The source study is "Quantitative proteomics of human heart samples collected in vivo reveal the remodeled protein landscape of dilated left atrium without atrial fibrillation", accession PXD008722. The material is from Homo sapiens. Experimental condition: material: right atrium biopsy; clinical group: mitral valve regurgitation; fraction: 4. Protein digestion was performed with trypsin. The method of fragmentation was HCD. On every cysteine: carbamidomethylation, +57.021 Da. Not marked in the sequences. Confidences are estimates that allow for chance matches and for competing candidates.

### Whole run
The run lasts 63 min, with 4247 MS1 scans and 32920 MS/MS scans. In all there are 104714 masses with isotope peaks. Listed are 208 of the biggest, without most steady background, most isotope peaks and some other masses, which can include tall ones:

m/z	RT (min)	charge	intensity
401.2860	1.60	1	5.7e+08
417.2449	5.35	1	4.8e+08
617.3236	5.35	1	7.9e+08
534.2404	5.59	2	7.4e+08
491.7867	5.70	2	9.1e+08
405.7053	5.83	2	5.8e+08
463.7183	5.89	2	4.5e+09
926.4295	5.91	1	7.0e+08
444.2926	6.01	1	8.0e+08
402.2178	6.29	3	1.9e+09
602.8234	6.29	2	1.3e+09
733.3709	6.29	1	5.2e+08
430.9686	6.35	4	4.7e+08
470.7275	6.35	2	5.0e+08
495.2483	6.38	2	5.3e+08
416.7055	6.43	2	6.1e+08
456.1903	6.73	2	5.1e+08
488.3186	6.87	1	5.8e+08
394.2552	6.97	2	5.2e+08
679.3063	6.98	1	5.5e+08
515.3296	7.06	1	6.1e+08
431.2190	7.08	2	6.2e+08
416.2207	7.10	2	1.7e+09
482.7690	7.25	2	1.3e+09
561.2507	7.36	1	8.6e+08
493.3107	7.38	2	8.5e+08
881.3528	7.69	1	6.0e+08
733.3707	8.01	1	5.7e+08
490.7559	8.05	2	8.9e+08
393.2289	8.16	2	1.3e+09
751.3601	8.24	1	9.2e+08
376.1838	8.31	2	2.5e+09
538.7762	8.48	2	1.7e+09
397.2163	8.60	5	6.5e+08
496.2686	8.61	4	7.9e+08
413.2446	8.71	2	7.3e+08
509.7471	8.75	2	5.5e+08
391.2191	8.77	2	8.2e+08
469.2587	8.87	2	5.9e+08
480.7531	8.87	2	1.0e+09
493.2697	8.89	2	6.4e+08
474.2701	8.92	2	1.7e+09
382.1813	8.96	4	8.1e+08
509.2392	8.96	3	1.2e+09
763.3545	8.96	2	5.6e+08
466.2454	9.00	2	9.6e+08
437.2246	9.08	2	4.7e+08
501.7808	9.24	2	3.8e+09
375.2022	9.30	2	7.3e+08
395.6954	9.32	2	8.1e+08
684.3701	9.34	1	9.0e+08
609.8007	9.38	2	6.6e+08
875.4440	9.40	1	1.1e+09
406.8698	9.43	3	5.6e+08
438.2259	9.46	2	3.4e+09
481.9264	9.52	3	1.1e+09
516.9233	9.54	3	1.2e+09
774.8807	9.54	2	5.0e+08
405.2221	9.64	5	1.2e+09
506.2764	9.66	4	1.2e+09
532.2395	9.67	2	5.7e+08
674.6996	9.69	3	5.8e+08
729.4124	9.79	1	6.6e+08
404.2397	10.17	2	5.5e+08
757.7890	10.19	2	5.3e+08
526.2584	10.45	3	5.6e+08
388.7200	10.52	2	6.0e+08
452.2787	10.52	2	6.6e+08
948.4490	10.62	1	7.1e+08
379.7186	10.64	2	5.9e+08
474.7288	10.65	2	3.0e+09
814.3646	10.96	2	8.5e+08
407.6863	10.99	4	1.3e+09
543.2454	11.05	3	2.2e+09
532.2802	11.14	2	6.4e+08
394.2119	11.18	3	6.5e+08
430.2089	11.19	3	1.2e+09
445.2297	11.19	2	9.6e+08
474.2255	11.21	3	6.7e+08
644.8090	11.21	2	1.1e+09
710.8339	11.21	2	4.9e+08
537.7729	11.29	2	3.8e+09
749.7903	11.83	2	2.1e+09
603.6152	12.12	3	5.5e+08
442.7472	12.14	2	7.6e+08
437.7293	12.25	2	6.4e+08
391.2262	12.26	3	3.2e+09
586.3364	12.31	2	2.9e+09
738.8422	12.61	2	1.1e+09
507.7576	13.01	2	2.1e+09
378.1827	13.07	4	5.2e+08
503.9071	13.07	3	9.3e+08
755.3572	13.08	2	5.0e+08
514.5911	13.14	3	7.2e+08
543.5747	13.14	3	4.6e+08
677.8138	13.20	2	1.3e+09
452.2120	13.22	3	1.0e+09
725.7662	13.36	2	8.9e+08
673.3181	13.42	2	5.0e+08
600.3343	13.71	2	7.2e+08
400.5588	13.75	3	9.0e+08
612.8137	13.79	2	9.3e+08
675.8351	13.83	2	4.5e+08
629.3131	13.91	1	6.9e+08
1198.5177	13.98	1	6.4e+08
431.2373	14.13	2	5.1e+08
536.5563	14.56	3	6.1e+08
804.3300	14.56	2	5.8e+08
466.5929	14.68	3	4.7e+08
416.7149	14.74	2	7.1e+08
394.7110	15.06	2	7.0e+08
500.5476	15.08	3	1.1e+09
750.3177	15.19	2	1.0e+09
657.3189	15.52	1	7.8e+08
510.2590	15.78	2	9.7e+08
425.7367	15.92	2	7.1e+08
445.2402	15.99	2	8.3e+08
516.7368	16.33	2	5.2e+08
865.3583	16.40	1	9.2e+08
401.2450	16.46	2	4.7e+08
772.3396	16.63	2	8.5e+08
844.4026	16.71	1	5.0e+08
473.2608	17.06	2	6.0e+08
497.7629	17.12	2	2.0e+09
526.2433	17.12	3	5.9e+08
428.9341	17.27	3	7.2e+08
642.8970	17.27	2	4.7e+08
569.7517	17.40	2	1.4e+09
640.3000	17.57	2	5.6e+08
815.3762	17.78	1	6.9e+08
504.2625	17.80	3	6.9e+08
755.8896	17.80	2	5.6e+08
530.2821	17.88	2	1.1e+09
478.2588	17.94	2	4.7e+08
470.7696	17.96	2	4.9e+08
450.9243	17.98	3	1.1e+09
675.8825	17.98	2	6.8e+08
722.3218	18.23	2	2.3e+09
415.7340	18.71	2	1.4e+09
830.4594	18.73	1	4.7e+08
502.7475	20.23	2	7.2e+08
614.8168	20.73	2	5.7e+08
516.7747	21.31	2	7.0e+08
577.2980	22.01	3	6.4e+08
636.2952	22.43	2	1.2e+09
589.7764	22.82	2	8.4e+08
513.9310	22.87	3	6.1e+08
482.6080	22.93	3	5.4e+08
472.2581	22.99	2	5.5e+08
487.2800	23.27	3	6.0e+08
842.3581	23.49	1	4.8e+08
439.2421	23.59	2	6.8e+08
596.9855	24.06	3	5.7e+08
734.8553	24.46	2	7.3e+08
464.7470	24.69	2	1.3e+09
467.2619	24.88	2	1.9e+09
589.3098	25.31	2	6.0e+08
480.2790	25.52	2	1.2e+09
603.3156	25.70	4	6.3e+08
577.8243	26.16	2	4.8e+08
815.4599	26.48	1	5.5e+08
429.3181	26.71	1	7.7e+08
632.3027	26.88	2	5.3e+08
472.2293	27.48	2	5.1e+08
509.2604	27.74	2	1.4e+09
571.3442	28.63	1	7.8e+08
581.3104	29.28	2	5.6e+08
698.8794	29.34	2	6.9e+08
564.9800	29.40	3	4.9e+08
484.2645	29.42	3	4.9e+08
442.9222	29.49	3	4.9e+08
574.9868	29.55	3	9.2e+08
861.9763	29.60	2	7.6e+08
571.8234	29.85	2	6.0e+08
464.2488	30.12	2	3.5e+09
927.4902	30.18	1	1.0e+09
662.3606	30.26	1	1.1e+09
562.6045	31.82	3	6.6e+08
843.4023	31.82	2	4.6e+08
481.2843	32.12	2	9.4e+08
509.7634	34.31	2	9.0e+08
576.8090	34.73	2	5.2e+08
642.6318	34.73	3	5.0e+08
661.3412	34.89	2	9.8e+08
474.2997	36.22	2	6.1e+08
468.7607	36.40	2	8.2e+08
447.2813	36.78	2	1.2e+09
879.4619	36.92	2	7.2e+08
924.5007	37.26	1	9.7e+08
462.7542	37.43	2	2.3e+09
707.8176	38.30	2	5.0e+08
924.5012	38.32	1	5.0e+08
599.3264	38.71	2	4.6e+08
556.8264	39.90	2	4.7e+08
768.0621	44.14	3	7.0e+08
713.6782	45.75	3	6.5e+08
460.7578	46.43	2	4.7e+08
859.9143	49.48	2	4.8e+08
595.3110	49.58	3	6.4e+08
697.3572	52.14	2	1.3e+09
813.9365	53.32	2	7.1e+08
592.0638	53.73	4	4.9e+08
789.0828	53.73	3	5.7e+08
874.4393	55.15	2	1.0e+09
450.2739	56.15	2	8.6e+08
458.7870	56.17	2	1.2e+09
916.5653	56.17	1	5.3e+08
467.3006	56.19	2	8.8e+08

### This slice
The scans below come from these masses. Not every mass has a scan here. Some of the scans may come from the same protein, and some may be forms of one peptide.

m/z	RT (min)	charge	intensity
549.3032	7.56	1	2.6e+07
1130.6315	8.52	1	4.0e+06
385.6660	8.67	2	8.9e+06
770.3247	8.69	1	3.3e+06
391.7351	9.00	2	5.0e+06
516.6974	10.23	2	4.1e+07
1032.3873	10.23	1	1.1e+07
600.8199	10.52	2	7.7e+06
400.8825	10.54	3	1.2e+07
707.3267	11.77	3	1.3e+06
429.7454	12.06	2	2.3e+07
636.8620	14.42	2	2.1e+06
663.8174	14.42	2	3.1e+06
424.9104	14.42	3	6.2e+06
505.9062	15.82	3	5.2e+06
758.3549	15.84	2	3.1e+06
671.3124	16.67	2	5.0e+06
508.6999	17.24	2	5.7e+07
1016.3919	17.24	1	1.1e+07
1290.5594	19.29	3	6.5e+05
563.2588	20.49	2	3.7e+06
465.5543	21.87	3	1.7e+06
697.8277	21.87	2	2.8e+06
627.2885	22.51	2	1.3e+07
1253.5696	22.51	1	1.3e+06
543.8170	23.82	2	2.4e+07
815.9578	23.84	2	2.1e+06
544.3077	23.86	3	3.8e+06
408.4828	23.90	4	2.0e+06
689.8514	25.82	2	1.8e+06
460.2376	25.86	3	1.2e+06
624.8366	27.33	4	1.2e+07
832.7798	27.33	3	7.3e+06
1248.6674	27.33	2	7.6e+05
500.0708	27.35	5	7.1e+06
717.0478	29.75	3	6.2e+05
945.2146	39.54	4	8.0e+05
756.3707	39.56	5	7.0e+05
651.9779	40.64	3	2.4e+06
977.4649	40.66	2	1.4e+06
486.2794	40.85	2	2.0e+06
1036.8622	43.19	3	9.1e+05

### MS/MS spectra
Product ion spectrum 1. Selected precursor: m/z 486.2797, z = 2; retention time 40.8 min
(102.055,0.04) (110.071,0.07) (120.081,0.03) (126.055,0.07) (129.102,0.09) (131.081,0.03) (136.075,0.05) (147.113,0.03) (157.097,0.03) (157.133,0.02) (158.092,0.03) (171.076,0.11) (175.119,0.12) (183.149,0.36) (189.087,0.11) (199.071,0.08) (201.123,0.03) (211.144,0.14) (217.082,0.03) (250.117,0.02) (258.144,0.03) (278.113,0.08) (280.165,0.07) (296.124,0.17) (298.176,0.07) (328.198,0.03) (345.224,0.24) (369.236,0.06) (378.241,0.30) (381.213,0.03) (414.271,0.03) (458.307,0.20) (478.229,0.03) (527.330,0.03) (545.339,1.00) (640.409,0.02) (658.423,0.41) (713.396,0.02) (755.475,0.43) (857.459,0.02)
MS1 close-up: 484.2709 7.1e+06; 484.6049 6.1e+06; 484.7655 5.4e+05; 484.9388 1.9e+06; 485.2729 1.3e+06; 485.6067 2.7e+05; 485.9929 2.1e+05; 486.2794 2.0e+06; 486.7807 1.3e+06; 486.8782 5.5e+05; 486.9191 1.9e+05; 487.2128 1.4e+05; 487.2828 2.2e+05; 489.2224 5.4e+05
Matched peaks:
y5 545.339
y7 755.475
y6 658.423
internal PL-28 183.149
y7(2+) 378.241
y3 345.224
y4 458.307
b3-18 296.124
internal PL 211.144
y1 175.119
a2 189.087
b2-18 199.071
internal SPL 298.176
internal SPL-18 280.165
y7-18(2+) 369.236
a1 102.055
b2 217.082
y3-17 328.198
internal LS 201.123
y5-18 527.330
y1-17 158.092
internal SLG 258.144
y6-18 640.409
Suggested sequence: ESPLSLGLR (0.99)
From: Striated muscle preferentially expressed protein kinase (SPEG, Q15772)

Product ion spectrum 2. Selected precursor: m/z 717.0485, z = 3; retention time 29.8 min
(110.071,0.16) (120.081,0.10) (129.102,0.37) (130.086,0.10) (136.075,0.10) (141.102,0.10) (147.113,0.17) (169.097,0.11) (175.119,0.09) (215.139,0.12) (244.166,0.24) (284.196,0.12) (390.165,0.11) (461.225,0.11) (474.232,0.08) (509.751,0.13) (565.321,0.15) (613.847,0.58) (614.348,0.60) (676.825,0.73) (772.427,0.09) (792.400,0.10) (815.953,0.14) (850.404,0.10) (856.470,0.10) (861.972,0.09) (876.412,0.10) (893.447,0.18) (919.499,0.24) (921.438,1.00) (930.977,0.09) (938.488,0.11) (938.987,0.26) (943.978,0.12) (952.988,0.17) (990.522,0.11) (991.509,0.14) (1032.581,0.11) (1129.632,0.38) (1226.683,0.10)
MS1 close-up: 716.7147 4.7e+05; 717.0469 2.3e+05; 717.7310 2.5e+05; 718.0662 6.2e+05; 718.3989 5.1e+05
Matched peaks:
b9 921.438
y11(2+) iso1 614.348
y11(2+) 613.847
y10 1129.632
y1-18 129.102
y8 919.499
y2 244.166
b17-17(2+) 893.447
y1 147.113
y10(2+) 565.321
b10(2+) 509.751
b18-17(2+) 943.978
b2 169.097
y9 1032.581
b9(2+) 461.225
immonium F 120.081
y11 1226.683
a2 141.102
b8 792.400
y1-17 130.086
y7 772.427
Suggested sequence: APSPREPGEPPLFSRPSTPK at M+2 (0.90)
From: Striated muscle preferentially expressed protein kinase (SPEG, Q15772)

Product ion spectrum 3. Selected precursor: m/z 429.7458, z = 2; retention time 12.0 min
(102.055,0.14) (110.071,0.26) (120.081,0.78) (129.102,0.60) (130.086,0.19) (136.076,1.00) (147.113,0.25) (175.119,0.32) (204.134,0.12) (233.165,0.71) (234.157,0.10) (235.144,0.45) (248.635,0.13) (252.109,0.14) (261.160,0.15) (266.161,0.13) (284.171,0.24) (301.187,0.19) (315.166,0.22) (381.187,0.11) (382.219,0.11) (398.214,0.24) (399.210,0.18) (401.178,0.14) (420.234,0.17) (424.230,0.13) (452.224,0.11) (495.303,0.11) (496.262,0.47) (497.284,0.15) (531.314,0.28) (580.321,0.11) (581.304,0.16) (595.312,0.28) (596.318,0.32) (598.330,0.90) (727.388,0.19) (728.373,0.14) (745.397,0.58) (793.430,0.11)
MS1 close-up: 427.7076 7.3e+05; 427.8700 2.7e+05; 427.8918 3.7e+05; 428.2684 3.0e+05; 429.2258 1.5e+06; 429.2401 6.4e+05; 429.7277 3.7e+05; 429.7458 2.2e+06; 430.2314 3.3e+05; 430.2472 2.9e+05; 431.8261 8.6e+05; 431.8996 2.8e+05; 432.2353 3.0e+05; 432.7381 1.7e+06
Matched peaks:
y5 598.330
immonium F 120.081
a2 233.165
y1-18 129.102
y6 745.397
immonium H 110.071
y1 147.113
y3 398.214
y2 284.171
internal TVN 315.166
y1-17 130.086
y6-18 727.388
y5-17 581.304
b2 261.160
y4 497.284
internal NH 252.109
y6-17 728.373
y2-18 266.161
internal TVNH 452.224
y3-17 381.187
y5-18 580.321
Suggested sequence: IFTVNHK (0.90)

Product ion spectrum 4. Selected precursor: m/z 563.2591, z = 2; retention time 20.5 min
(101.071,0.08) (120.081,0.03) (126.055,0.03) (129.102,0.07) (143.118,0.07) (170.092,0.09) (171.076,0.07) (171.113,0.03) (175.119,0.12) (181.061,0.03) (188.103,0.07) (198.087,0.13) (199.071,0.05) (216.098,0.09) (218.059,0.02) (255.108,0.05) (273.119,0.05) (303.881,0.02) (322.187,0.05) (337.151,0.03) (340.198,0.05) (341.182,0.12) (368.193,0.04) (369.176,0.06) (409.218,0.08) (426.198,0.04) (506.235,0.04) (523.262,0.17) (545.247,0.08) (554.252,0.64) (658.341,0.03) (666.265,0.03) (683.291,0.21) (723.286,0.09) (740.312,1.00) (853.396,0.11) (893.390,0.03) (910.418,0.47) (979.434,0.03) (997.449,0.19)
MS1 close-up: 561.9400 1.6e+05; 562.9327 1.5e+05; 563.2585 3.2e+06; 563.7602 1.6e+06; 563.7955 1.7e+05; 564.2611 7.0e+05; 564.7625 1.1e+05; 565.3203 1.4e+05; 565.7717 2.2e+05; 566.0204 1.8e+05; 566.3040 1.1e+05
Matched peaks:
y6 740.312
precursor-18(2+) 554.252
y8 910.418
y5 683.291
y9 997.449
y4 523.262
b2-18 198.087
y1 175.119
y7 853.396
b2 216.098
y6-17 723.286
a1 101.071
y3 409.218
a2 188.103
internal GL-28 143.118
b4-17 369.176
b3-18 255.108
b2-17 199.071
b3 273.119
y2 322.187
y4-17 506.235
b4-18 368.193
b5-17 426.198
y5-17 666.265
internal GL 171.113
y8-17 893.390
y9-18 979.434
immonium F 120.081
internal GC 218.059
Suggested sequence: QSGLGCNSFR (0.99)
From: Natriuretic peptides A (NPPA, P01160)

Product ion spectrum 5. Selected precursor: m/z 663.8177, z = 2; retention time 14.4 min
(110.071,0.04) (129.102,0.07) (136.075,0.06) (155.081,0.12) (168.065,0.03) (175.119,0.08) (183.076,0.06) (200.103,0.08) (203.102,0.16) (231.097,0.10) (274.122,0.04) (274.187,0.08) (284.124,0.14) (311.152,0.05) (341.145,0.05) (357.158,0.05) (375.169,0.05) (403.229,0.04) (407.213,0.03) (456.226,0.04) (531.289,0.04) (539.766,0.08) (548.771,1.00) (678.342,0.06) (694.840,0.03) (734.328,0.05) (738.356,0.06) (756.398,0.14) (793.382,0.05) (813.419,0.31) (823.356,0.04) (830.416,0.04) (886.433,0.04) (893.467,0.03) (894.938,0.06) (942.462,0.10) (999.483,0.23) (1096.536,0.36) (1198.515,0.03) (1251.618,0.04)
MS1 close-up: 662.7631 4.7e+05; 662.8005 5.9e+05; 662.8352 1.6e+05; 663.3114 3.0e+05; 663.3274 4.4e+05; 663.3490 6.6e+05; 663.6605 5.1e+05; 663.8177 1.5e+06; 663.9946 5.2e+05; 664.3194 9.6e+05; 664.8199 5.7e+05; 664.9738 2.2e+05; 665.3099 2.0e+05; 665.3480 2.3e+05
Matched peaks:
y10(2+) 548.771
y10 1096.536
y7 813.419
y9 999.483
a2 203.102
internal EPG 284.124
y6 756.398
internal PG 155.081
b2 231.097
y8 942.462
y1 175.119
y2 274.187
y10-18(2+) 539.766
internal PGEG 341.145
y4 531.289
y3 403.229
y7(2+) 407.213
Suggested sequence: TEPGEGPQQEVR (0.99)
From: Striated muscle preferentially expressed protein kinase (SPEG, Q15772)

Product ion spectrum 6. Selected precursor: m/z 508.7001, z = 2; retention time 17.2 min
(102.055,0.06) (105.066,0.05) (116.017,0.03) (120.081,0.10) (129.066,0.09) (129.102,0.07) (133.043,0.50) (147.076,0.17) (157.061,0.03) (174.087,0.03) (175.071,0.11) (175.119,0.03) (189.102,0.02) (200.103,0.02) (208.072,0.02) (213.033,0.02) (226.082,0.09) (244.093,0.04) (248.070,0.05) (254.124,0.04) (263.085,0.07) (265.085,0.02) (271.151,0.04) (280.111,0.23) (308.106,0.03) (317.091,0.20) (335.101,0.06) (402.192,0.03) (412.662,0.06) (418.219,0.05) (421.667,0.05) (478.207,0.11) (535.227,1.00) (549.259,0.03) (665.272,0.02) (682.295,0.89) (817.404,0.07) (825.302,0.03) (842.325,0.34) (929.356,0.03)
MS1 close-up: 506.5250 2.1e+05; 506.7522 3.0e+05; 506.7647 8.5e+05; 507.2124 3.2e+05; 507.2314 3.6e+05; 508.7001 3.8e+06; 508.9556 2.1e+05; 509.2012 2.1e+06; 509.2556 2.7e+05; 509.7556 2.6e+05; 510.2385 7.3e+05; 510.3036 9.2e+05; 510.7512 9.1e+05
Matched peaks:
y5 535.227
y6 682.295
immonium C(cam) 133.043
y7 842.325
internal CF-28 280.111
b3-18 317.091
a2 147.076
y4 478.207
b2 175.071
immonium F 120.081
b3 335.101
y7-18(2+) 412.662
internal SC 248.070
y7(2+) 421.667
internal FGGR 418.219
internal GGR 271.151
internal CF 308.106
y7-17 825.302
internal GGRM 402.192
y8 929.356
b2-18 157.061
y2 265.085
y6-17 665.272
Suggested sequence: SSCFGGRMD (0.99)
From: Natriuretic peptides A (NPPA, P01160)

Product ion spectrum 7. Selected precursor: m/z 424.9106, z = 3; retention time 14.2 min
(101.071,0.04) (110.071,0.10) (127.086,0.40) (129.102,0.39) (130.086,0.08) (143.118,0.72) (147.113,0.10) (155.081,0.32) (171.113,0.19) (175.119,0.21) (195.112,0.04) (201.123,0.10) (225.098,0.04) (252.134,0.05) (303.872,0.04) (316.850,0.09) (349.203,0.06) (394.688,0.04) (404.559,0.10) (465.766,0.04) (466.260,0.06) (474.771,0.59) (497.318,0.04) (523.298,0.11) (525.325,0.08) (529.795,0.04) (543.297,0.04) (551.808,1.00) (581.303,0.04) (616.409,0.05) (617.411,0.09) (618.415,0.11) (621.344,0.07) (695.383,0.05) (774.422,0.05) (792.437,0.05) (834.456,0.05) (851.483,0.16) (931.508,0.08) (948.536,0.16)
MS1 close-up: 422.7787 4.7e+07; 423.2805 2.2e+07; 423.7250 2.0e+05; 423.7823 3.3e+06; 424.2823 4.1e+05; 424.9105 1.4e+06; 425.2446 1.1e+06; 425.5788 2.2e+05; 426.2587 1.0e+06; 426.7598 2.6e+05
Matched peaks:
y10(2+) 551.808
a2 143.118
y8(2+) 474.771
internal GP-28 127.086
internal GP 155.081
y1 175.119
b2 171.113
y8 948.536
y7 851.483
y9(2+) 523.298
y8-17 931.508
y4 525.325
y8-17(2+) 466.260
y9(3+) 349.203
y7-17 834.456
internal GPP 252.134
internal PP 195.112
immonium Q 101.071
y8-18(2+) 465.766
y10-17(2+) 543.297
Suggested sequence: AVGPPPQTPPRR (0.99)
From: Striated muscle preferentially expressed protein kinase (SPEG, Q15772)

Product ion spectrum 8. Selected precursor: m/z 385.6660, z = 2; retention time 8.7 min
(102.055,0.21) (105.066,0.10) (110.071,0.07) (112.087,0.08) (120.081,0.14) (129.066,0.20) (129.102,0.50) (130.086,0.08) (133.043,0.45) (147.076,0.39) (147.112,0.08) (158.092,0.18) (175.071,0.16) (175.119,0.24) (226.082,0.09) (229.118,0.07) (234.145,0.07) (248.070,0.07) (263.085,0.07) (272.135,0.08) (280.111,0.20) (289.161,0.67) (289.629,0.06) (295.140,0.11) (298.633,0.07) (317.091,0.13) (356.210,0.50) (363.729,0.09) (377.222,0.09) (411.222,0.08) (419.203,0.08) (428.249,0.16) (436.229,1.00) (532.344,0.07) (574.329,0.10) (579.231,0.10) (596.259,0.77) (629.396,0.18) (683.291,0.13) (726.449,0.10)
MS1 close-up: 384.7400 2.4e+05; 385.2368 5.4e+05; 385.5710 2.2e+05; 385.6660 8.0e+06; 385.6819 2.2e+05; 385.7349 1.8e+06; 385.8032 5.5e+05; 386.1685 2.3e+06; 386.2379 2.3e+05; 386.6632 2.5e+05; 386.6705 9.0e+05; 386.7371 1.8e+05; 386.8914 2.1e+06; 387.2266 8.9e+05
Compared with scan 6, this peptide measures about 246.07 Da lighter. Recurring here: scan 6's b2. Moved by the same mass, divided by the ion's charge: that scan's y5 to 289.161 (y3 here), y6 to 436.229 (y4 here), y7 to 596.259 (y5 here), y7(2+) to 298.633 (y5(2+) here), y8 to 683.291 (y6 here).
Matched peaks:
y4 436.229
y5 596.259
y3 289.161
immonium C(cam) 133.043
a2 147.076
y1 175.119
y1-17 158.092
b2 175.071
immonium F 120.081
b3-18 317.091
y6 683.291
y5-17 579.231
y4-17 419.203
y3-17 272.135
immonium R-17 112.087
y5(2+) 298.633
internal SC 248.070
Suggested sequence: SSCFGGR (0.99)
From: Natriuretic peptides A (NPPA, P01160)
Apparently also in the isolation window: KVEAPPAKVSK [z=3] - y1 147.112, y2 234.145, b4 428.249, y5 532.344, y6 629.396, y7 726.449

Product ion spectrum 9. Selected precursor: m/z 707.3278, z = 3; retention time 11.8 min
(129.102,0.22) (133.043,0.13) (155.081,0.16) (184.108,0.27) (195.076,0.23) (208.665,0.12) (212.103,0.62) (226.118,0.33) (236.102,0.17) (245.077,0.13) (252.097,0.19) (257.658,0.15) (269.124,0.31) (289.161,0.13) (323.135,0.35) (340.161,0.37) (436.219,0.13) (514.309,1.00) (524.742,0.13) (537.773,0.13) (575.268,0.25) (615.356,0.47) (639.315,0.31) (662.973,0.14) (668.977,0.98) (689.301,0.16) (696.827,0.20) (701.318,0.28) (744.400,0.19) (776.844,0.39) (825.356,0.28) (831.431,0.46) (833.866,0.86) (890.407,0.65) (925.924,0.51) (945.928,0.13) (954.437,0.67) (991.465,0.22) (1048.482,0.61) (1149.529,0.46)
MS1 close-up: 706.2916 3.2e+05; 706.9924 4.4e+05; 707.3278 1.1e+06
Matched peaks:
y4 514.309
y18(3+) 668.977
y14(2+) 833.866
y17(2+) 954.437
y15(2+) 890.407
b2 212.103
y9 1048.482
y16(2+) 925.924
y5 615.356
y7 831.431
y10 1149.529
y13(2+) 776.844
b4 340.161
b4-17 323.135
internal PGA 226.118
b3 269.124
y11(2+) 639.315
precursor-17(3+) 701.318
y14-17(2+) 825.356
a2 184.108
y10(2+) 575.268
b2-17 195.076
y8 991.465
y12(2+) 696.827
b3-17 252.097
y6 744.400
internal PG 155.081
y4(2+) 257.658
y17-17(2+) 945.928
immonium C(cam) 133.043
y9(2+) 524.742
y2 289.161
b5-17 436.219
Suggested sequence: NPGALNCDKTGCSETPKNR at M+1 (0.99)
From: Sarcalumenin (SRL, Q86TD4)

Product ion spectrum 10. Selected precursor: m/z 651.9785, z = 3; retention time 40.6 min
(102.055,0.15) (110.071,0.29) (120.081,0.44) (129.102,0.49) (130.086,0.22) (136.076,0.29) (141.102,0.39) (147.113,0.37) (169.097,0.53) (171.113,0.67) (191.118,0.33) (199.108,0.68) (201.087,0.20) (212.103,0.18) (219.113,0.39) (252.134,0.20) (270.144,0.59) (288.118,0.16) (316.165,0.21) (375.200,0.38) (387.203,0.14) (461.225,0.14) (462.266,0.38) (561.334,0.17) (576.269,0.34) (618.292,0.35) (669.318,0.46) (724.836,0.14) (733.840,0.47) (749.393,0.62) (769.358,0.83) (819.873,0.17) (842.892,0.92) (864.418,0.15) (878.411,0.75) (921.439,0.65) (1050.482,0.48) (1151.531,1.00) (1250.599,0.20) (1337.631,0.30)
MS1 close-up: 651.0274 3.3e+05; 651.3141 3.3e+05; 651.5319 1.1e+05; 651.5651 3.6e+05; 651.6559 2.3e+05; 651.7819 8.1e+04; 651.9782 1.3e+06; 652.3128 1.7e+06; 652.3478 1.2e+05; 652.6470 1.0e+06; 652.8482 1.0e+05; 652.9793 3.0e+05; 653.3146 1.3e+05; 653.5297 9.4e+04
Matched peaks:
y9 1151.531
y14(2+) 842.892
y13(2+) 769.358
y15(2+) 878.411
b2 199.108
a2 171.113
y7 921.439
y5 749.393
b3 270.144
internal PA 169.097
y1-18 129.102
y8 1050.482
y12(2+) 733.840
y11(2+) 669.318
immonium F 120.081
internal PA-28 141.102
internal AF 219.113
y5(2+) 375.200
y1 147.113
y16(3+) 618.292
y9(2+) 576.269
internal AF-28 191.118
y11 1337.631
y1-17 130.086
internal PAF 316.165
internal AE 201.087
b3-18 252.134
y10 1250.599
internal AES 288.118
y6 864.418
immonium E 102.055
y7(2+) 461.225
internal PAFA 387.203
y12-18(2+) 724.836
Suggested sequence: TPAFAESVTEGDVRW[Dioxidation]EK (0.85); or something unlisted (0.15)
From: Dihydrolipoyllysine-residue succinyltransferase component of 2-oxoglutarate dehydrogenase complex, mitochondrial (DLST, P36957)

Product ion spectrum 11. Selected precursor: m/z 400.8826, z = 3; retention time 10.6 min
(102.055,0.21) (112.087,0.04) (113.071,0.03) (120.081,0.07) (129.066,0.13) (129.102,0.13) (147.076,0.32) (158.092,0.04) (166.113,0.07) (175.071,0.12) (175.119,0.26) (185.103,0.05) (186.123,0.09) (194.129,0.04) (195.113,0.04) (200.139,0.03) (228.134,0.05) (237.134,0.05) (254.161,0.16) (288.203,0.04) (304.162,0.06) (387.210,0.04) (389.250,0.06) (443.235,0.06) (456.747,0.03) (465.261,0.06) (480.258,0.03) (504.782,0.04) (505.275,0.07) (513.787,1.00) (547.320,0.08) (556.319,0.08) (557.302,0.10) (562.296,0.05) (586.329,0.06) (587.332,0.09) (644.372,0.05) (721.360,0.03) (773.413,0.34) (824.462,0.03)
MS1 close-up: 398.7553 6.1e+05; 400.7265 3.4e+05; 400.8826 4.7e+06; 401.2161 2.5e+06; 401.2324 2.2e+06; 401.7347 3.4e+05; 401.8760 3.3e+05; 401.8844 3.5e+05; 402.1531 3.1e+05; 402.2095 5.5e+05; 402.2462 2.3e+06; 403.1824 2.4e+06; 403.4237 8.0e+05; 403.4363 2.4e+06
Matched peaks:
y9(2+) 513.787
y7 773.413
a2 147.076
y1 175.119
immonium E 102.055
internal PR 254.161
b2 175.071
y10(2+) 557.302
y3-18(2+) 186.123
y5 547.320
y9-17(2+) 505.275
y8(2+) 465.261
y3 389.250
y9-18(2+) 504.782
immonium R-17 112.087
y2 288.203
y1-17 158.092
y7(2+) 387.210
y8-17(2+) 456.747
internal PRPE 480.258
Suggested sequence: SSPRPEGTTLR (0.99)
From: Striated muscle preferentially expressed protein kinase (SPEG, Q15772)

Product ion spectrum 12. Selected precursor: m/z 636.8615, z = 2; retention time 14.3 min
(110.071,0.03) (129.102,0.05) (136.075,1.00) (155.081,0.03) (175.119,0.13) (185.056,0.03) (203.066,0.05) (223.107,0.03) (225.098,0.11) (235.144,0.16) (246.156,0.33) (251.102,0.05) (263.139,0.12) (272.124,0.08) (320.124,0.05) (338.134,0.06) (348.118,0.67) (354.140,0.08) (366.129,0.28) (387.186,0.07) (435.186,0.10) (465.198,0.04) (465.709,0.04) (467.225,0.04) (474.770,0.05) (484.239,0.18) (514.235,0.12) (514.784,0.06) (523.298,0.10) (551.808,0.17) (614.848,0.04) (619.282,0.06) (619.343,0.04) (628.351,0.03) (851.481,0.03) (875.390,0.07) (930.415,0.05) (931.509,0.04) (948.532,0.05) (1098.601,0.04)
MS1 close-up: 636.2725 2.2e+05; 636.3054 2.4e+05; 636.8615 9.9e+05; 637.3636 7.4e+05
The same neutral mass as scan 7, in a different charge state and at about the same time. Shared peaks include scan 7's y1, y7, y8, y8(2+), y9(2+) and y10(2+).
Matched peaks:
y10(2+) 551.808
y1 175.119
y9(2+) 523.298
y9-17(2+) 514.784
y8 948.532
y8(2+) 474.770
y8-17 931.509
b11 1098.601
y7 851.481
precursor-17(2+) 628.351
Suggested sequence: AVGPPPQTPPRR (0.90)
From: Striated muscle preferentially expressed protein kinase (SPEG, Q15772)

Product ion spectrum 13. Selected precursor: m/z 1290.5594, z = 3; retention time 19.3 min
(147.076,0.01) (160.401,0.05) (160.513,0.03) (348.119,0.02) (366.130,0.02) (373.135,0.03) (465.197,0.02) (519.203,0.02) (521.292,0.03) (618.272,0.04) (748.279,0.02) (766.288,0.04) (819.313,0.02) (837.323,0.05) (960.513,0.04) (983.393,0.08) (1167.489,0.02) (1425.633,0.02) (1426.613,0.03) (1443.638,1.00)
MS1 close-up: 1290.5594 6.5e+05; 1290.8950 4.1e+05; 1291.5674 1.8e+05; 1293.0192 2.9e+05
Matched peaks: no assignments
Suggested sequence: not identified

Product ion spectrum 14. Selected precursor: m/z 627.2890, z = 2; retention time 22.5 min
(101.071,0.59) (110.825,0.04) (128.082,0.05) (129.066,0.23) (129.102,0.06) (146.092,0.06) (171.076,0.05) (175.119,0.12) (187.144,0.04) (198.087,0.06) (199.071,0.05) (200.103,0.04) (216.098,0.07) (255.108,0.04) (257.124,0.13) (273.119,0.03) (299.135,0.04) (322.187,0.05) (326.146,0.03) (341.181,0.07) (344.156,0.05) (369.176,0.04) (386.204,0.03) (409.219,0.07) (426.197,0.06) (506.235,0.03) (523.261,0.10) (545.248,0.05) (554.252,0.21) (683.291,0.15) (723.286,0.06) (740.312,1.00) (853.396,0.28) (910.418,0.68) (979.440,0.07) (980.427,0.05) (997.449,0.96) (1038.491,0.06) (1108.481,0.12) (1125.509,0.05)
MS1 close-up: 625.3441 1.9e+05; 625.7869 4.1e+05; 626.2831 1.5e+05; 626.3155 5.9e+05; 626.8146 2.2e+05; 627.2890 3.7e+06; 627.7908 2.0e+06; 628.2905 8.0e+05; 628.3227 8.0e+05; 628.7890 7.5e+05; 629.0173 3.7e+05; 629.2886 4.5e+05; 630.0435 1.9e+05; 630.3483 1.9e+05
Relative to scan 4, this peptide measures about 128.06 Da heavier. Shared peaks include that scan's y2, y3, y4, y5, y6, y7, y8 and y9. Moved by the same mass: that scan's b2 to 344.156 (b4 here).
Matched peaks:
y6 740.312
y9 997.449
y8 910.418
a2 101.071
y7 853.396
b2 129.066
b7-17 554.252
y5 683.291
b3 257.124
y10-17 1108.481
y1 175.119
y4 523.261
y3 409.219
y9-18 979.440
internal QS 216.098
y6-17 723.286
internal QS-18 198.087
y9-17 980.427
y2 322.187
b4 344.156
y10 1125.509
internal QSG-18 255.108
internal AQ 200.103
internal QSG 273.119
internal QSGL 386.204
y4-17 506.235
b4-18 326.146
Suggested sequence: GAQSGLGCNSFR (0.99)
From: Natriuretic peptides A (NPPA, P01160)

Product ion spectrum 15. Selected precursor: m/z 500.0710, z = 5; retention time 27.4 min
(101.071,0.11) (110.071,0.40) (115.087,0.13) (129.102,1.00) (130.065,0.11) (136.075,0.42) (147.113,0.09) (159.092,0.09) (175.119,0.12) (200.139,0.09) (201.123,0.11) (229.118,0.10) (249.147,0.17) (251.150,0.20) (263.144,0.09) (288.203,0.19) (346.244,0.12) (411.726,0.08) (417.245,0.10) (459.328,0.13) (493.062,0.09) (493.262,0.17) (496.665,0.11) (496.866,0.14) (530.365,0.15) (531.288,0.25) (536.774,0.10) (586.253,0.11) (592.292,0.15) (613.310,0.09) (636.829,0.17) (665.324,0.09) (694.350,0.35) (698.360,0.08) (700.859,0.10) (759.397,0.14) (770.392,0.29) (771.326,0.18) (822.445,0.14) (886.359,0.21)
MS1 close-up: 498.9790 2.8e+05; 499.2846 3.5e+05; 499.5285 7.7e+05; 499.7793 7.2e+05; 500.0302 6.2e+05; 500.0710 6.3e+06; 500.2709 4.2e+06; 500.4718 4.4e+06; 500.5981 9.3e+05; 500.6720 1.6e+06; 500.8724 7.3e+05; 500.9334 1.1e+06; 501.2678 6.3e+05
Matched peaks:
immonium Y 136.075
immonium H 110.071
y5 694.350
y12(2+) 770.392
y4 531.288
y2 288.203
y7(2+) 493.262
y9-17(2+) 592.292
y6 822.445
precursor-17(5+) iso1 496.866
y1 175.119
internal SI 201.123
immonium Q 101.071
precursor-17(5+) 496.665
y8(2+) 536.774
y3 417.245
y10(2+) 665.324
b4-17(2+) 263.144
b6-18 698.360
y6(2+) 411.726
Suggested sequence: KIYHSSIKPLEQSYKYNELR (0.99)
From: Sarcalumenin (SRL, Q86TD4)

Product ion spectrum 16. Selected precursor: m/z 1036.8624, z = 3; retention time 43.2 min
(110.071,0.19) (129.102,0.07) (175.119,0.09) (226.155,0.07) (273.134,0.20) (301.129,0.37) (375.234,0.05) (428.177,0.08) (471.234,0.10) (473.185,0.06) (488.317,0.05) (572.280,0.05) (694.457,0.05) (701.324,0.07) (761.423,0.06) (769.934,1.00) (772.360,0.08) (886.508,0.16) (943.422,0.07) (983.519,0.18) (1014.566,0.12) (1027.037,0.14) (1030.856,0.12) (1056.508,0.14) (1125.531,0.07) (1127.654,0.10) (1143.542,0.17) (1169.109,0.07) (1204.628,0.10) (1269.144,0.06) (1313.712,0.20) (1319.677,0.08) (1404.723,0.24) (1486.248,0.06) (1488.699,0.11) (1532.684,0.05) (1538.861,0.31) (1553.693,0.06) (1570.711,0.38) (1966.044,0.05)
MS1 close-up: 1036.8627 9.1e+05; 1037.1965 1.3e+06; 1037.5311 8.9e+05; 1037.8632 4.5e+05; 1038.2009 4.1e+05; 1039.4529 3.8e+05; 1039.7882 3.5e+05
Matched peaks:
y14(2+) 769.934
b15 1570.711
b2 301.129
y14 1538.861
y27(2+) 1404.723
y12 1313.712
a2 273.134
immonium H 110.071
y18(2+) 983.519
b11 1143.542
y8 886.508
b10 1056.508
y19(2+) 1027.037
y9 1014.566
precursor-18(3+) 1030.856
y23(2+) 1204.628
b4 471.234
y10 1127.654
y1 175.119
y25(2+) 1319.677
internal PSQD 428.177
b7 772.360
internal PK 226.155
b6 701.324
b11-18 1125.531
b9 943.422
y22(2+) 1169.109
y14-17(2+) 761.423
y28(2+) 1486.248
y24(2+) 1269.144
b15-17 1553.693
b5 572.280
y3 375.234
y18 1966.044
y4 488.317
Suggested sequence: HYGLTEAGNISPSQDPKGELQGQNVLTVR (0.99)
From: Spermatogenesis-associated protein 20 (SPATA20, Q8TB22)

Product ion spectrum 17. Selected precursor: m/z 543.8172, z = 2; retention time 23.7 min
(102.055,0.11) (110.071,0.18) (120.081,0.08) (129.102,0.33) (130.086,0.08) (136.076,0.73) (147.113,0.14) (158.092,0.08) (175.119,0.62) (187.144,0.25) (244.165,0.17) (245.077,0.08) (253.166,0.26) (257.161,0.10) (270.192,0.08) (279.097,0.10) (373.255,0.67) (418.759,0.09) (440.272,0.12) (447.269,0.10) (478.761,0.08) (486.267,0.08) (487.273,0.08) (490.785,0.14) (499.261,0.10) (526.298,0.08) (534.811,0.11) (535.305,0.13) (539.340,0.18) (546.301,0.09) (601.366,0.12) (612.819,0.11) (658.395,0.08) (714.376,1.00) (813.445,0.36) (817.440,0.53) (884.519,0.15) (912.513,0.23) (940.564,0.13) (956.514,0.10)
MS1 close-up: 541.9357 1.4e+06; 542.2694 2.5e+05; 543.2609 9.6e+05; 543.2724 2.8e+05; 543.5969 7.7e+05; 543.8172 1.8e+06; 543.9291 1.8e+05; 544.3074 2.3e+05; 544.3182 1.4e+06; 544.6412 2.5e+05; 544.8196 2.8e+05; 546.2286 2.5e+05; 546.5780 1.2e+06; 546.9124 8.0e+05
Matched peaks:
b6 714.376
y3 373.255
y1 175.119
y7 817.440
b7 813.445
b2-17 253.166
b8 912.513
a8 884.519
precursor-17(2+) 535.305
y5 601.366
precursor-18(2+) 534.811
immonium E 102.055
y8-17 956.514
y2-17 257.161
y8-17(2+) 478.761
b2 270.192
y1-17 158.092
y8(2+) 487.273
b4 486.267
Suggested sequence: LRSELDVVR (0.99)
From: TOM1-like protein 2 (TOM1L2, Q6ZVM7)

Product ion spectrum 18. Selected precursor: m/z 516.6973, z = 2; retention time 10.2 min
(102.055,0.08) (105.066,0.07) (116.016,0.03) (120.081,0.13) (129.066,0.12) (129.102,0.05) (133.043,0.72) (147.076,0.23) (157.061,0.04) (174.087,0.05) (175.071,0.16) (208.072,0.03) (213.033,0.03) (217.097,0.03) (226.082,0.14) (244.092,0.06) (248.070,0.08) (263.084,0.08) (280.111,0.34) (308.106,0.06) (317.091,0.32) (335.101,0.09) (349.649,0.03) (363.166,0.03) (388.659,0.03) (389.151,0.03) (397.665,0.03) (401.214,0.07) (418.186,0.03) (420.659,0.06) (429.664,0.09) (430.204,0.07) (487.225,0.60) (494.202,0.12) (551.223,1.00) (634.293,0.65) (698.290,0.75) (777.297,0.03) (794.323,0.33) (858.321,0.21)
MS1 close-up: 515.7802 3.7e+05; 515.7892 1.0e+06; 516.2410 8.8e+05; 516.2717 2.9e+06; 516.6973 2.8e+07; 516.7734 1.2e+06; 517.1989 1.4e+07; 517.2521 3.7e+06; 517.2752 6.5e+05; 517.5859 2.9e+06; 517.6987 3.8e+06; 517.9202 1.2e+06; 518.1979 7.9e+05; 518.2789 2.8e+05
Against scan 6, the neutral mass is about 15.99 Da heavier. The peaks in common include scan 6's b2 and b3. Moved by the same mass, divided by the ion's charge: that scan's y4 to 494.202, y5 to 551.223, y6 to 698.290, y7 to 858.321, y7(2+) to 429.664.
Matched peaks:
y5 551.223
y6 698.290
immonium C(cam) 133.043
y6-64 634.293
y5-64 487.225
internal CF-28 280.111
y7-64 794.323
b3-18 317.091
a2 147.076
y7 858.321
b2 175.071
immonium F 120.081
y4 494.202
b3 335.101
y7(2+) 429.664
internal SC 248.070
y4-64 430.204
internal CF 308.106
y7-18(2+) 420.659
b2-18 157.061
y7-64(2+) 397.665
y6(2+) 349.649
internal GGRM[Oxidation] 418.186
Suggested sequence: SSCFGGRM[Oxidation]D (0.99)
From: Natriuretic peptides A (NPPA, P01160)

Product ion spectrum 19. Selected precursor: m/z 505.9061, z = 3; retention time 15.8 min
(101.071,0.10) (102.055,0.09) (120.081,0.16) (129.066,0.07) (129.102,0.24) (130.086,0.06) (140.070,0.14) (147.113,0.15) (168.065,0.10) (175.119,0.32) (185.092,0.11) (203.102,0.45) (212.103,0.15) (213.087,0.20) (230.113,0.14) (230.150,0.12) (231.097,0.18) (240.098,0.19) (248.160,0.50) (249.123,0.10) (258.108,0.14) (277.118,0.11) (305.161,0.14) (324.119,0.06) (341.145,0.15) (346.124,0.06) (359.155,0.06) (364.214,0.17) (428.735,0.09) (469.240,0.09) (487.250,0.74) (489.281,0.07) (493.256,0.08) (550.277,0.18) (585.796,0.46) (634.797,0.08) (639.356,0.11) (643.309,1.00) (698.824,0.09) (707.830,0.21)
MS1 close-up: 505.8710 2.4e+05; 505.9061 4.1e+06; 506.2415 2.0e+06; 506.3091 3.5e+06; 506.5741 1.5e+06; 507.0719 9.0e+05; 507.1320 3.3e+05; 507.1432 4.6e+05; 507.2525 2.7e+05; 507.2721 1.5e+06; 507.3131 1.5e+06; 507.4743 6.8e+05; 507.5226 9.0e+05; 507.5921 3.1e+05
Matched peaks:
y11(2+) 643.309
y10(2+) 585.796
a2 203.102
y1 175.119
y12(2+) 707.830
b2-18 213.087
y9(2+) 550.277
b2 231.097
y6(2+) 364.214
y5-17 639.356
y12-18(2+) 698.824
y7(2+) 428.735
immonium E 102.055
y8(2+) 493.256
y11-17(2+) 634.797
b3 346.124
Suggested sequence: TEDANEEAPLRDR (0.99)
From: Sarcalumenin (SRL, Q86TD4)

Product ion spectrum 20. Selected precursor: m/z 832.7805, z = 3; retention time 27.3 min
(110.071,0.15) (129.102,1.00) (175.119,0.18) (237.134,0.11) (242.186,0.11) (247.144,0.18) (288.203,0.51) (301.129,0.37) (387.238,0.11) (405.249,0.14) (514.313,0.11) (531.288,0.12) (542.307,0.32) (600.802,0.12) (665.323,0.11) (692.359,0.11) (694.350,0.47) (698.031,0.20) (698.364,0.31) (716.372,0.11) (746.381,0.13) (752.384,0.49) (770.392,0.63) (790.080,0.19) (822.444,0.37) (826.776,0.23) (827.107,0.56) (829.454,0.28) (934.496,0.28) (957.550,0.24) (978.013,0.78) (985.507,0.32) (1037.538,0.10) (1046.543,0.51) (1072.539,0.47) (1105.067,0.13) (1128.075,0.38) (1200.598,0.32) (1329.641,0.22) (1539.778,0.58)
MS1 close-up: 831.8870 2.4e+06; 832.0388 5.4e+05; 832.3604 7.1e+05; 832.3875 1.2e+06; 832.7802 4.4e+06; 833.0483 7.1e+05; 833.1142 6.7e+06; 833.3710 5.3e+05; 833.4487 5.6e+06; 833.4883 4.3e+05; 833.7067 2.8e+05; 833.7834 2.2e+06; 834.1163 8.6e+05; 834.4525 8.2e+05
The same neutral mass as scan 15, at another charge and at about the same time. Shared peaks include that scan's y1, y2, y4, y5, y6, y10(2+) and y12(2+).
Matched peaks:
y16(2+) 978.013
y12(2+) 770.392
y12 1539.778
precursor-17(3+) 827.107
y2 288.203
y17(2+) 1046.543
y18(3+) 752.384
y8 1072.539
y5 694.350
y18(2+) 1128.075
y6 822.444
internal YH 301.129
y9 1200.598
y7 985.507
b4 542.307
b6-18 698.364
b7 829.454
y15(2+) 934.496
b8 957.550
precursor-18(3+) 826.776
y10 1329.641
y17(3+) 698.031
y19(3+) 790.080
y1 175.119
immonium H 110.071
b3 405.249
b18(2+) 1105.067
y4 531.288
y9(2+) 600.802
a4 514.313
b2 242.186
b6 716.372
b3-18 387.238
y10(2+) 665.323
y17-18(2+) 1037.538
Suggested sequence: KIYHSSIKPLEQSYKYNELR (0.99)
From: Sarcalumenin (SRL, Q86TD4)

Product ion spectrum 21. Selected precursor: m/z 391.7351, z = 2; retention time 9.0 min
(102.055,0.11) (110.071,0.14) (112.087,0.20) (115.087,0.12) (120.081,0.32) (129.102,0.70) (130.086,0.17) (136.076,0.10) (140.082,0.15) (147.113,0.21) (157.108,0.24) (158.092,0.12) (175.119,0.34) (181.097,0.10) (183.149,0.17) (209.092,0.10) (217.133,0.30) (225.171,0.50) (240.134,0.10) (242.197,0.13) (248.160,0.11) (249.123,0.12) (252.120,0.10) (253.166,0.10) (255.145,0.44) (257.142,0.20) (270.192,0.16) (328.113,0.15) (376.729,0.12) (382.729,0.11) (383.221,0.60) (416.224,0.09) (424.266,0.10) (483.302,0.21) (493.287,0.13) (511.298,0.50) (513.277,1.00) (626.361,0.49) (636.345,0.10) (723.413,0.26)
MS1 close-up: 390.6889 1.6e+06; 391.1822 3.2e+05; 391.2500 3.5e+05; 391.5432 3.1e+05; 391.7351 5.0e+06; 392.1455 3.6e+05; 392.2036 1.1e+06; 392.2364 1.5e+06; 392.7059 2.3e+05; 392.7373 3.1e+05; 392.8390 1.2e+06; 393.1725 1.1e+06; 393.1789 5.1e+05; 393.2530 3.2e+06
Matched peaks:
y5 513.277
precursor-17(2+) 383.221
b5 511.298
y6 626.361
y2-17 255.145
y1 175.119
y1-18 157.108
a5 483.302
y5(2+) 257.142
immonium R-17 112.087
b2 270.192
a2 242.197
b5-18 493.287
y1-17 158.092
precursor-18(2+) 382.729
b4 424.266
b2-17 253.166
y4 416.224
Suggested sequence: RLPGSPR (0.99)
From: Striated muscle preferentially expressed protein kinase (SPEG, Q15772)

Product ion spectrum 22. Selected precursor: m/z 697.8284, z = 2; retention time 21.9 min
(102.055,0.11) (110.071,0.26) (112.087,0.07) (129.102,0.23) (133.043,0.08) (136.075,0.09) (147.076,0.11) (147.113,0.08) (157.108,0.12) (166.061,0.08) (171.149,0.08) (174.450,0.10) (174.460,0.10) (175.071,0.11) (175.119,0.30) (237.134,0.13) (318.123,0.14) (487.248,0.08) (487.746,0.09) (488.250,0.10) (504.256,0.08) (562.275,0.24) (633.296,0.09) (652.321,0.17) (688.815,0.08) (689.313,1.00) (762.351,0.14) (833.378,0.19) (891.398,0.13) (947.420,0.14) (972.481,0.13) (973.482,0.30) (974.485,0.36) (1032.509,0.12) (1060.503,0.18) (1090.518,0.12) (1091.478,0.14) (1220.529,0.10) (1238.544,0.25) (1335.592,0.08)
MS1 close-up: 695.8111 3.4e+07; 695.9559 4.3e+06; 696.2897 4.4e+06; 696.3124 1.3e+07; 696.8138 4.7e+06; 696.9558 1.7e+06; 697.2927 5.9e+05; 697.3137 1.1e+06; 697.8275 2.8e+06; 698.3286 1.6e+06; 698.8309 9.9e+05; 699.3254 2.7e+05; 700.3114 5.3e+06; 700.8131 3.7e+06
Matched peaks:
precursor-17(2+) 689.313
y1 175.119
y11 1238.544
y5 562.275
b7 833.378
b10 1060.503
y10 1091.478
b9 947.420
y2-17 318.123
y7 762.351
y8 891.398
a10 1032.509
y1-18 157.108
immonium E 102.055
b11 1220.529
b5 633.296
b4 504.256
immonium C(cam) 133.043
precursor-18(2+) 688.815
immonium R-17 112.087
Suggested sequence: RFAEEAEGGLCR (0.99)
From: Striated muscle preferentially expressed protein kinase (SPEG, Q15772)

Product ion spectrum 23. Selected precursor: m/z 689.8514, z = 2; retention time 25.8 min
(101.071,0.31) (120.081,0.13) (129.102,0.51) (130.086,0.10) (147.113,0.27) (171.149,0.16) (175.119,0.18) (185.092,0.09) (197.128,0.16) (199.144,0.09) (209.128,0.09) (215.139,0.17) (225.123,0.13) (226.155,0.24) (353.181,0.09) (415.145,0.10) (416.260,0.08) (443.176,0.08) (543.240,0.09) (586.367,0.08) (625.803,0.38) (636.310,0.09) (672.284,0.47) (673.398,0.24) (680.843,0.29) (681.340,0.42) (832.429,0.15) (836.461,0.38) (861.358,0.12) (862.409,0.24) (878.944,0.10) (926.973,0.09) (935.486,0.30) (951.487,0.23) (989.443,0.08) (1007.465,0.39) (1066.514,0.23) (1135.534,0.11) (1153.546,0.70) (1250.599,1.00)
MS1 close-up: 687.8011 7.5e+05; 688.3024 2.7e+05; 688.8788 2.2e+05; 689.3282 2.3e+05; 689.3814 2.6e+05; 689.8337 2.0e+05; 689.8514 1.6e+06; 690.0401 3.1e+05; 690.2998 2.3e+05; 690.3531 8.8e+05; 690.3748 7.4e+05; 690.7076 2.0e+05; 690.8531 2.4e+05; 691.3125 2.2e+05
Matched peaks:
y11 1250.599
y10 1153.546
precursor-17(2+) 681.340
y11(2+) 625.803
y7 836.461
immonium Q 101.071
precursor-18(2+) 680.843
y6 673.398
b2 226.155
y8 951.487
y9 1066.514
y1 175.119
y10-18 1135.534
internal PSDD 415.145
b5 543.240
b2-17 209.128
internal PS 185.092
y3 416.260
y5 586.367
Suggested sequence: KPSDDYSAVLQR (0.99)
From: Sarcalumenin (SRL, Q86TD4)

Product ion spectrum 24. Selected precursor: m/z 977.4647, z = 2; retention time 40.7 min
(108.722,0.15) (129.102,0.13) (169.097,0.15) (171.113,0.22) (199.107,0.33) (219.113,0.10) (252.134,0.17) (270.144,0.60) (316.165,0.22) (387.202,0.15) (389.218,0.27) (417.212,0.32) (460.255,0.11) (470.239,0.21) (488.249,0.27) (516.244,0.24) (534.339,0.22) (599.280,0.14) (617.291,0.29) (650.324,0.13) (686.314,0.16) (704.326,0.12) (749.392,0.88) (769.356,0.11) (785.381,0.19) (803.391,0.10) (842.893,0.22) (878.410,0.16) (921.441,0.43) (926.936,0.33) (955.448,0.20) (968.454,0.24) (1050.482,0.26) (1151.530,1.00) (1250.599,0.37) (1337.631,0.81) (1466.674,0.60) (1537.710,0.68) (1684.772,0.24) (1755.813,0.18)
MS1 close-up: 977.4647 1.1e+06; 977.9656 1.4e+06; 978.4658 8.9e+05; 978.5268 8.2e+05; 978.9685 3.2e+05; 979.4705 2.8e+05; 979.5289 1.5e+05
Same neutral mass as scan 10, at another charge and at about the same time. The peaks in common include that scan's y7, y8, y9, y10, y11, y13(2+), y14(2+) and y15(2+).
Matched peaks:
y9 1151.530
y5 749.392
y11 1337.631
y13 1537.710
b3 270.144
y12 1466.674
y7 921.441
y10 1250.599
y16(2+) 926.936
b2 199.107
b4 417.212
b6 617.291
a4 389.218
b5 488.249
y8 1050.482
precursor-18(2+) 968.454
internal PAFAE 516.244
y14 1684.772
internal PAF 316.165
a2 171.113
y14(2+) 842.893
b5-18 470.239
b8-18 785.381
y15 1755.813
b3-18 252.134
y15(2+) 878.410
b7-18 686.314
internal PA 169.097
internal PAFA 387.202
b6-18 599.280
y4 650.324
y1-18 129.102
b7 704.326
y13(2+) 769.356
a5 460.255
internal AF 219.113
b8 803.391
Suggested sequence: TPAFAESVTEGDVRW[Dioxidation]EK (0.85); or something unlisted (0.15)
From: Dihydrolipoyllysine-residue succinyltransferase component of 2-oxoglutarate dehydrogenase complex, mitochondrial (DLST, P36957)

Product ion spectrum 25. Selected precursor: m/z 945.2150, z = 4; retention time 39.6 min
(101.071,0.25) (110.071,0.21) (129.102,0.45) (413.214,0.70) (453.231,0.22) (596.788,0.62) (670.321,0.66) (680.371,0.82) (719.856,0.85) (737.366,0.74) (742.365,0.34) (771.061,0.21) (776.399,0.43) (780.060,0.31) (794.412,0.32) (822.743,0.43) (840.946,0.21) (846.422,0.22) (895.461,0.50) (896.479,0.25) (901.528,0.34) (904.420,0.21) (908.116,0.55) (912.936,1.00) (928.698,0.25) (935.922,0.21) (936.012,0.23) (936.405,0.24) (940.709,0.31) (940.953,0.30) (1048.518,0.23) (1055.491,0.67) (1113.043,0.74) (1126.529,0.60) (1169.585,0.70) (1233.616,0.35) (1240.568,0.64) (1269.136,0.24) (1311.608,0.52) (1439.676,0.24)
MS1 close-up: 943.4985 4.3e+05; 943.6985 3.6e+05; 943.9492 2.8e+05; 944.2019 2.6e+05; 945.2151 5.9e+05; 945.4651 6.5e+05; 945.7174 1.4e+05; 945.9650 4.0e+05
Matched peaks:
b13(2+) 719.856
y6 680.371
b6 737.366
b20(2+) 1113.043
b21(2+) 1169.585
y3 413.214
y9 1055.491
b12(2+) 670.321
y11 1240.568
b11(2+) 596.788
y10 1126.529
b25(3+) 908.116
y12 1311.608
y8 895.461
y1-18 129.102
b14(2+) 776.399
b22(3+) 822.743
b22(2+) 1233.616
b20(3+) 742.365
y7 794.412
precursor-17(4+) 940.709
b21(3+) 780.060
precursor-17(4+) iso1 940.953
immonium Q 101.071
b23(2+) 1269.136
y13 1439.676
b19(2+) 1048.518
b23(3+) 846.422
b8(2+) 453.231
immonium H 110.071
Suggested sequence: SRVQEHPASAEFVLKGETEELQANACTNPAVHEK at M+1 (0.99)
From: Ubiquinone biosynthesis O-methyltransferase, mitochondrial (COQ3, Q9NZJ6)

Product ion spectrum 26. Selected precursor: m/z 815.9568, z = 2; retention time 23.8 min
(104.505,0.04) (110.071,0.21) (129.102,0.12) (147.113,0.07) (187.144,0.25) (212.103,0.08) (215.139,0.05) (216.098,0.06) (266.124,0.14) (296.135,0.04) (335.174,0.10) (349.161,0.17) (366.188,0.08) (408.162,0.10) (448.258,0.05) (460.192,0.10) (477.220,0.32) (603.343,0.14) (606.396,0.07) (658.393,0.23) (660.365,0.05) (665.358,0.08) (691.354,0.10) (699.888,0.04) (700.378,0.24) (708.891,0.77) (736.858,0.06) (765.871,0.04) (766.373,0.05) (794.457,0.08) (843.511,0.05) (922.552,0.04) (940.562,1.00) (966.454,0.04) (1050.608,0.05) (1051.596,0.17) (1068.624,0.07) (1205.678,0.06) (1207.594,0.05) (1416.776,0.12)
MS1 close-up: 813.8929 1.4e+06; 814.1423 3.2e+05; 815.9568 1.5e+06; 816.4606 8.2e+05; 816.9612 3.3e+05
Matched peaks:
y9 940.562
y13(2+) 708.891
internal PNHQ 477.220
a2 187.144
y13-17(2+) 700.378
y6 658.393
immonium H 110.071
internal PNH 349.161
y10-17 1051.596
internal HQ 266.124
y11(2+) 603.343
y1-18 129.102
y13 1416.776
y3 335.174
b6 691.354
internal PN 212.103
y1 147.113
internal PGKPLL 606.396
y10 1068.624
y11 1205.678
y8 843.511
y12(2+) 660.365
y4 448.258
b2 215.139
Suggested sequence: TIPNHQPGKPLLGMK (0.99)
From: Ubiquinone biosynthesis O-methyltransferase, mitochondrial (COQ3, Q9NZJ6)

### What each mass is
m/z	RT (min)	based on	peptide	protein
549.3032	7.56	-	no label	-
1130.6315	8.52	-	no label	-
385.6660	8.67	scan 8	SSCFGGR	NPPA
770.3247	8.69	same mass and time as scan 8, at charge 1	SSCFGGR	NPPA
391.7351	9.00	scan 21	RLPGSPR	SPEG
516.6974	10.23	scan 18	SSCFGGRM[Oxidation]D	NPPA
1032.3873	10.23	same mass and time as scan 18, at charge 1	SSCFGGRM[Oxidation]D	NPPA
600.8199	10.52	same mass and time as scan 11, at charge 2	SSPRPEGTTLR	SPEG
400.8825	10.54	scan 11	SSPRPEGTTLR	SPEG
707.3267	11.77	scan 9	NPGALNCDKTGCSETPKNR at M+1	SRL
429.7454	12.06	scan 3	IFTVNHK	-
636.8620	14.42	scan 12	AVGPPPQTPPRR	SPEG
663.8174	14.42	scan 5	TEPGEGPQQEVR	SPEG
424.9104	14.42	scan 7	AVGPPPQTPPRR	SPEG
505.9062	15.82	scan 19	TEDANEEAPLRDR	SRL
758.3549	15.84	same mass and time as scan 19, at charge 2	TEDANEEAPLRDR	SRL
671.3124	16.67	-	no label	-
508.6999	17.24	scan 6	SSCFGGRMD	NPPA
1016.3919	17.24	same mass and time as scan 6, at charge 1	SSCFGGRMD	NPPA
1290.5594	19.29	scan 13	no label	-
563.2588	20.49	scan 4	QSGLGCNSFR	NPPA
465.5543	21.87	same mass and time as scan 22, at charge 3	RFAEEAEGGLCR	SPEG
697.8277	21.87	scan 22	RFAEEAEGGLCR	SPEG
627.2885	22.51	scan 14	GAQSGLGCNSFR	NPPA
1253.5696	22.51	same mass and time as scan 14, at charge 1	GAQSGLGCNSFR	NPPA
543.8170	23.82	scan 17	LRSELDVVR	TOM1L2
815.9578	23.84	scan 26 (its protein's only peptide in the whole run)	TIPNHQPGKPLLGMK	COQ3 (rests on one peptide)
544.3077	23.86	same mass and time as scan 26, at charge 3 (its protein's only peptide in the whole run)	TIPNHQPGKPLLGMK	COQ3 (rests on one peptide)
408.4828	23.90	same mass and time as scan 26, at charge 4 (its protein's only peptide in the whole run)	TIPNHQPGKPLLGMK	COQ3 (rests on one peptide)
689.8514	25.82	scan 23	KPSDDYSAVLQR	SRL
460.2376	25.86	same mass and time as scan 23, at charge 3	KPSDDYSAVLQR	SRL
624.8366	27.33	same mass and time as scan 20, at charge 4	KIYHSSIKPLEQSYKYNELR	SRL
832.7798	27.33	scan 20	KIYHSSIKPLEQSYKYNELR	SRL
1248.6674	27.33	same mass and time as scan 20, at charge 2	KIYHSSIKPLEQSYKYNELR	SRL
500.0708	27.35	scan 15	KIYHSSIKPLEQSYKYNELR	SRL
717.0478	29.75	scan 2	APSPREPGEPPLFSRPSTPK at M+2	SPEG
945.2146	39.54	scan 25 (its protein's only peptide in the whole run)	SRVQEHPASAEFVLKGETEELQANACTNPAVHEK at M+1	COQ3 (rests on one peptide)
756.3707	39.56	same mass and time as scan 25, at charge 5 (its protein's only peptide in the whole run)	SRVQEHPASAEFVLKGETEELQANACTNPAVHEK at M+1	COQ3 (rests on one peptide)
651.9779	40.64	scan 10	TPAFAESVTEGDVRW[Dioxidation]EK	DLST
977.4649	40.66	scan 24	TPAFAESVTEGDVRW[Dioxidation]EK	DLST
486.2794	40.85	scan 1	ESPLSLGLR	SPEG
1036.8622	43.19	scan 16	HYGLTEAGNISPSQDPKGELQGQNVLTVR	SPATA20

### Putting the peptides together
- Scans 1, 2, 5, 7, 11, 12, 21 and 22: 7 peptides of Striated muscle preferentially expressed protein kinase (SPEG, Q15772). These scans cover residues 207-213, 524-543, 580-591, 915-926, 2342-2350, 2837-2848 and 2948-2958 of its 3267 residues.
- Scans 4, 6, 8, 14 and 18: 4 peptides of Natriuretic peptides A (NPPA, P01160). These scans cover residues 128-136 and 139-150 of its 151 residues.
- Scans 9, 15, 19, 20 and 23: 4 peptides of Sarcalumenin (SRL, Q86TD4). These scans cover residues 23-35, 48-59, 62-81 and 451-469 of its 473 residues.
- Scans 25 and 26: 2 peptides of Ubiquinone biosynthesis O-methyltransferase, mitochondrial (COQ3, Q9NZJ6). These scans cover residues 135-149 and 333-366 of its 369 residues.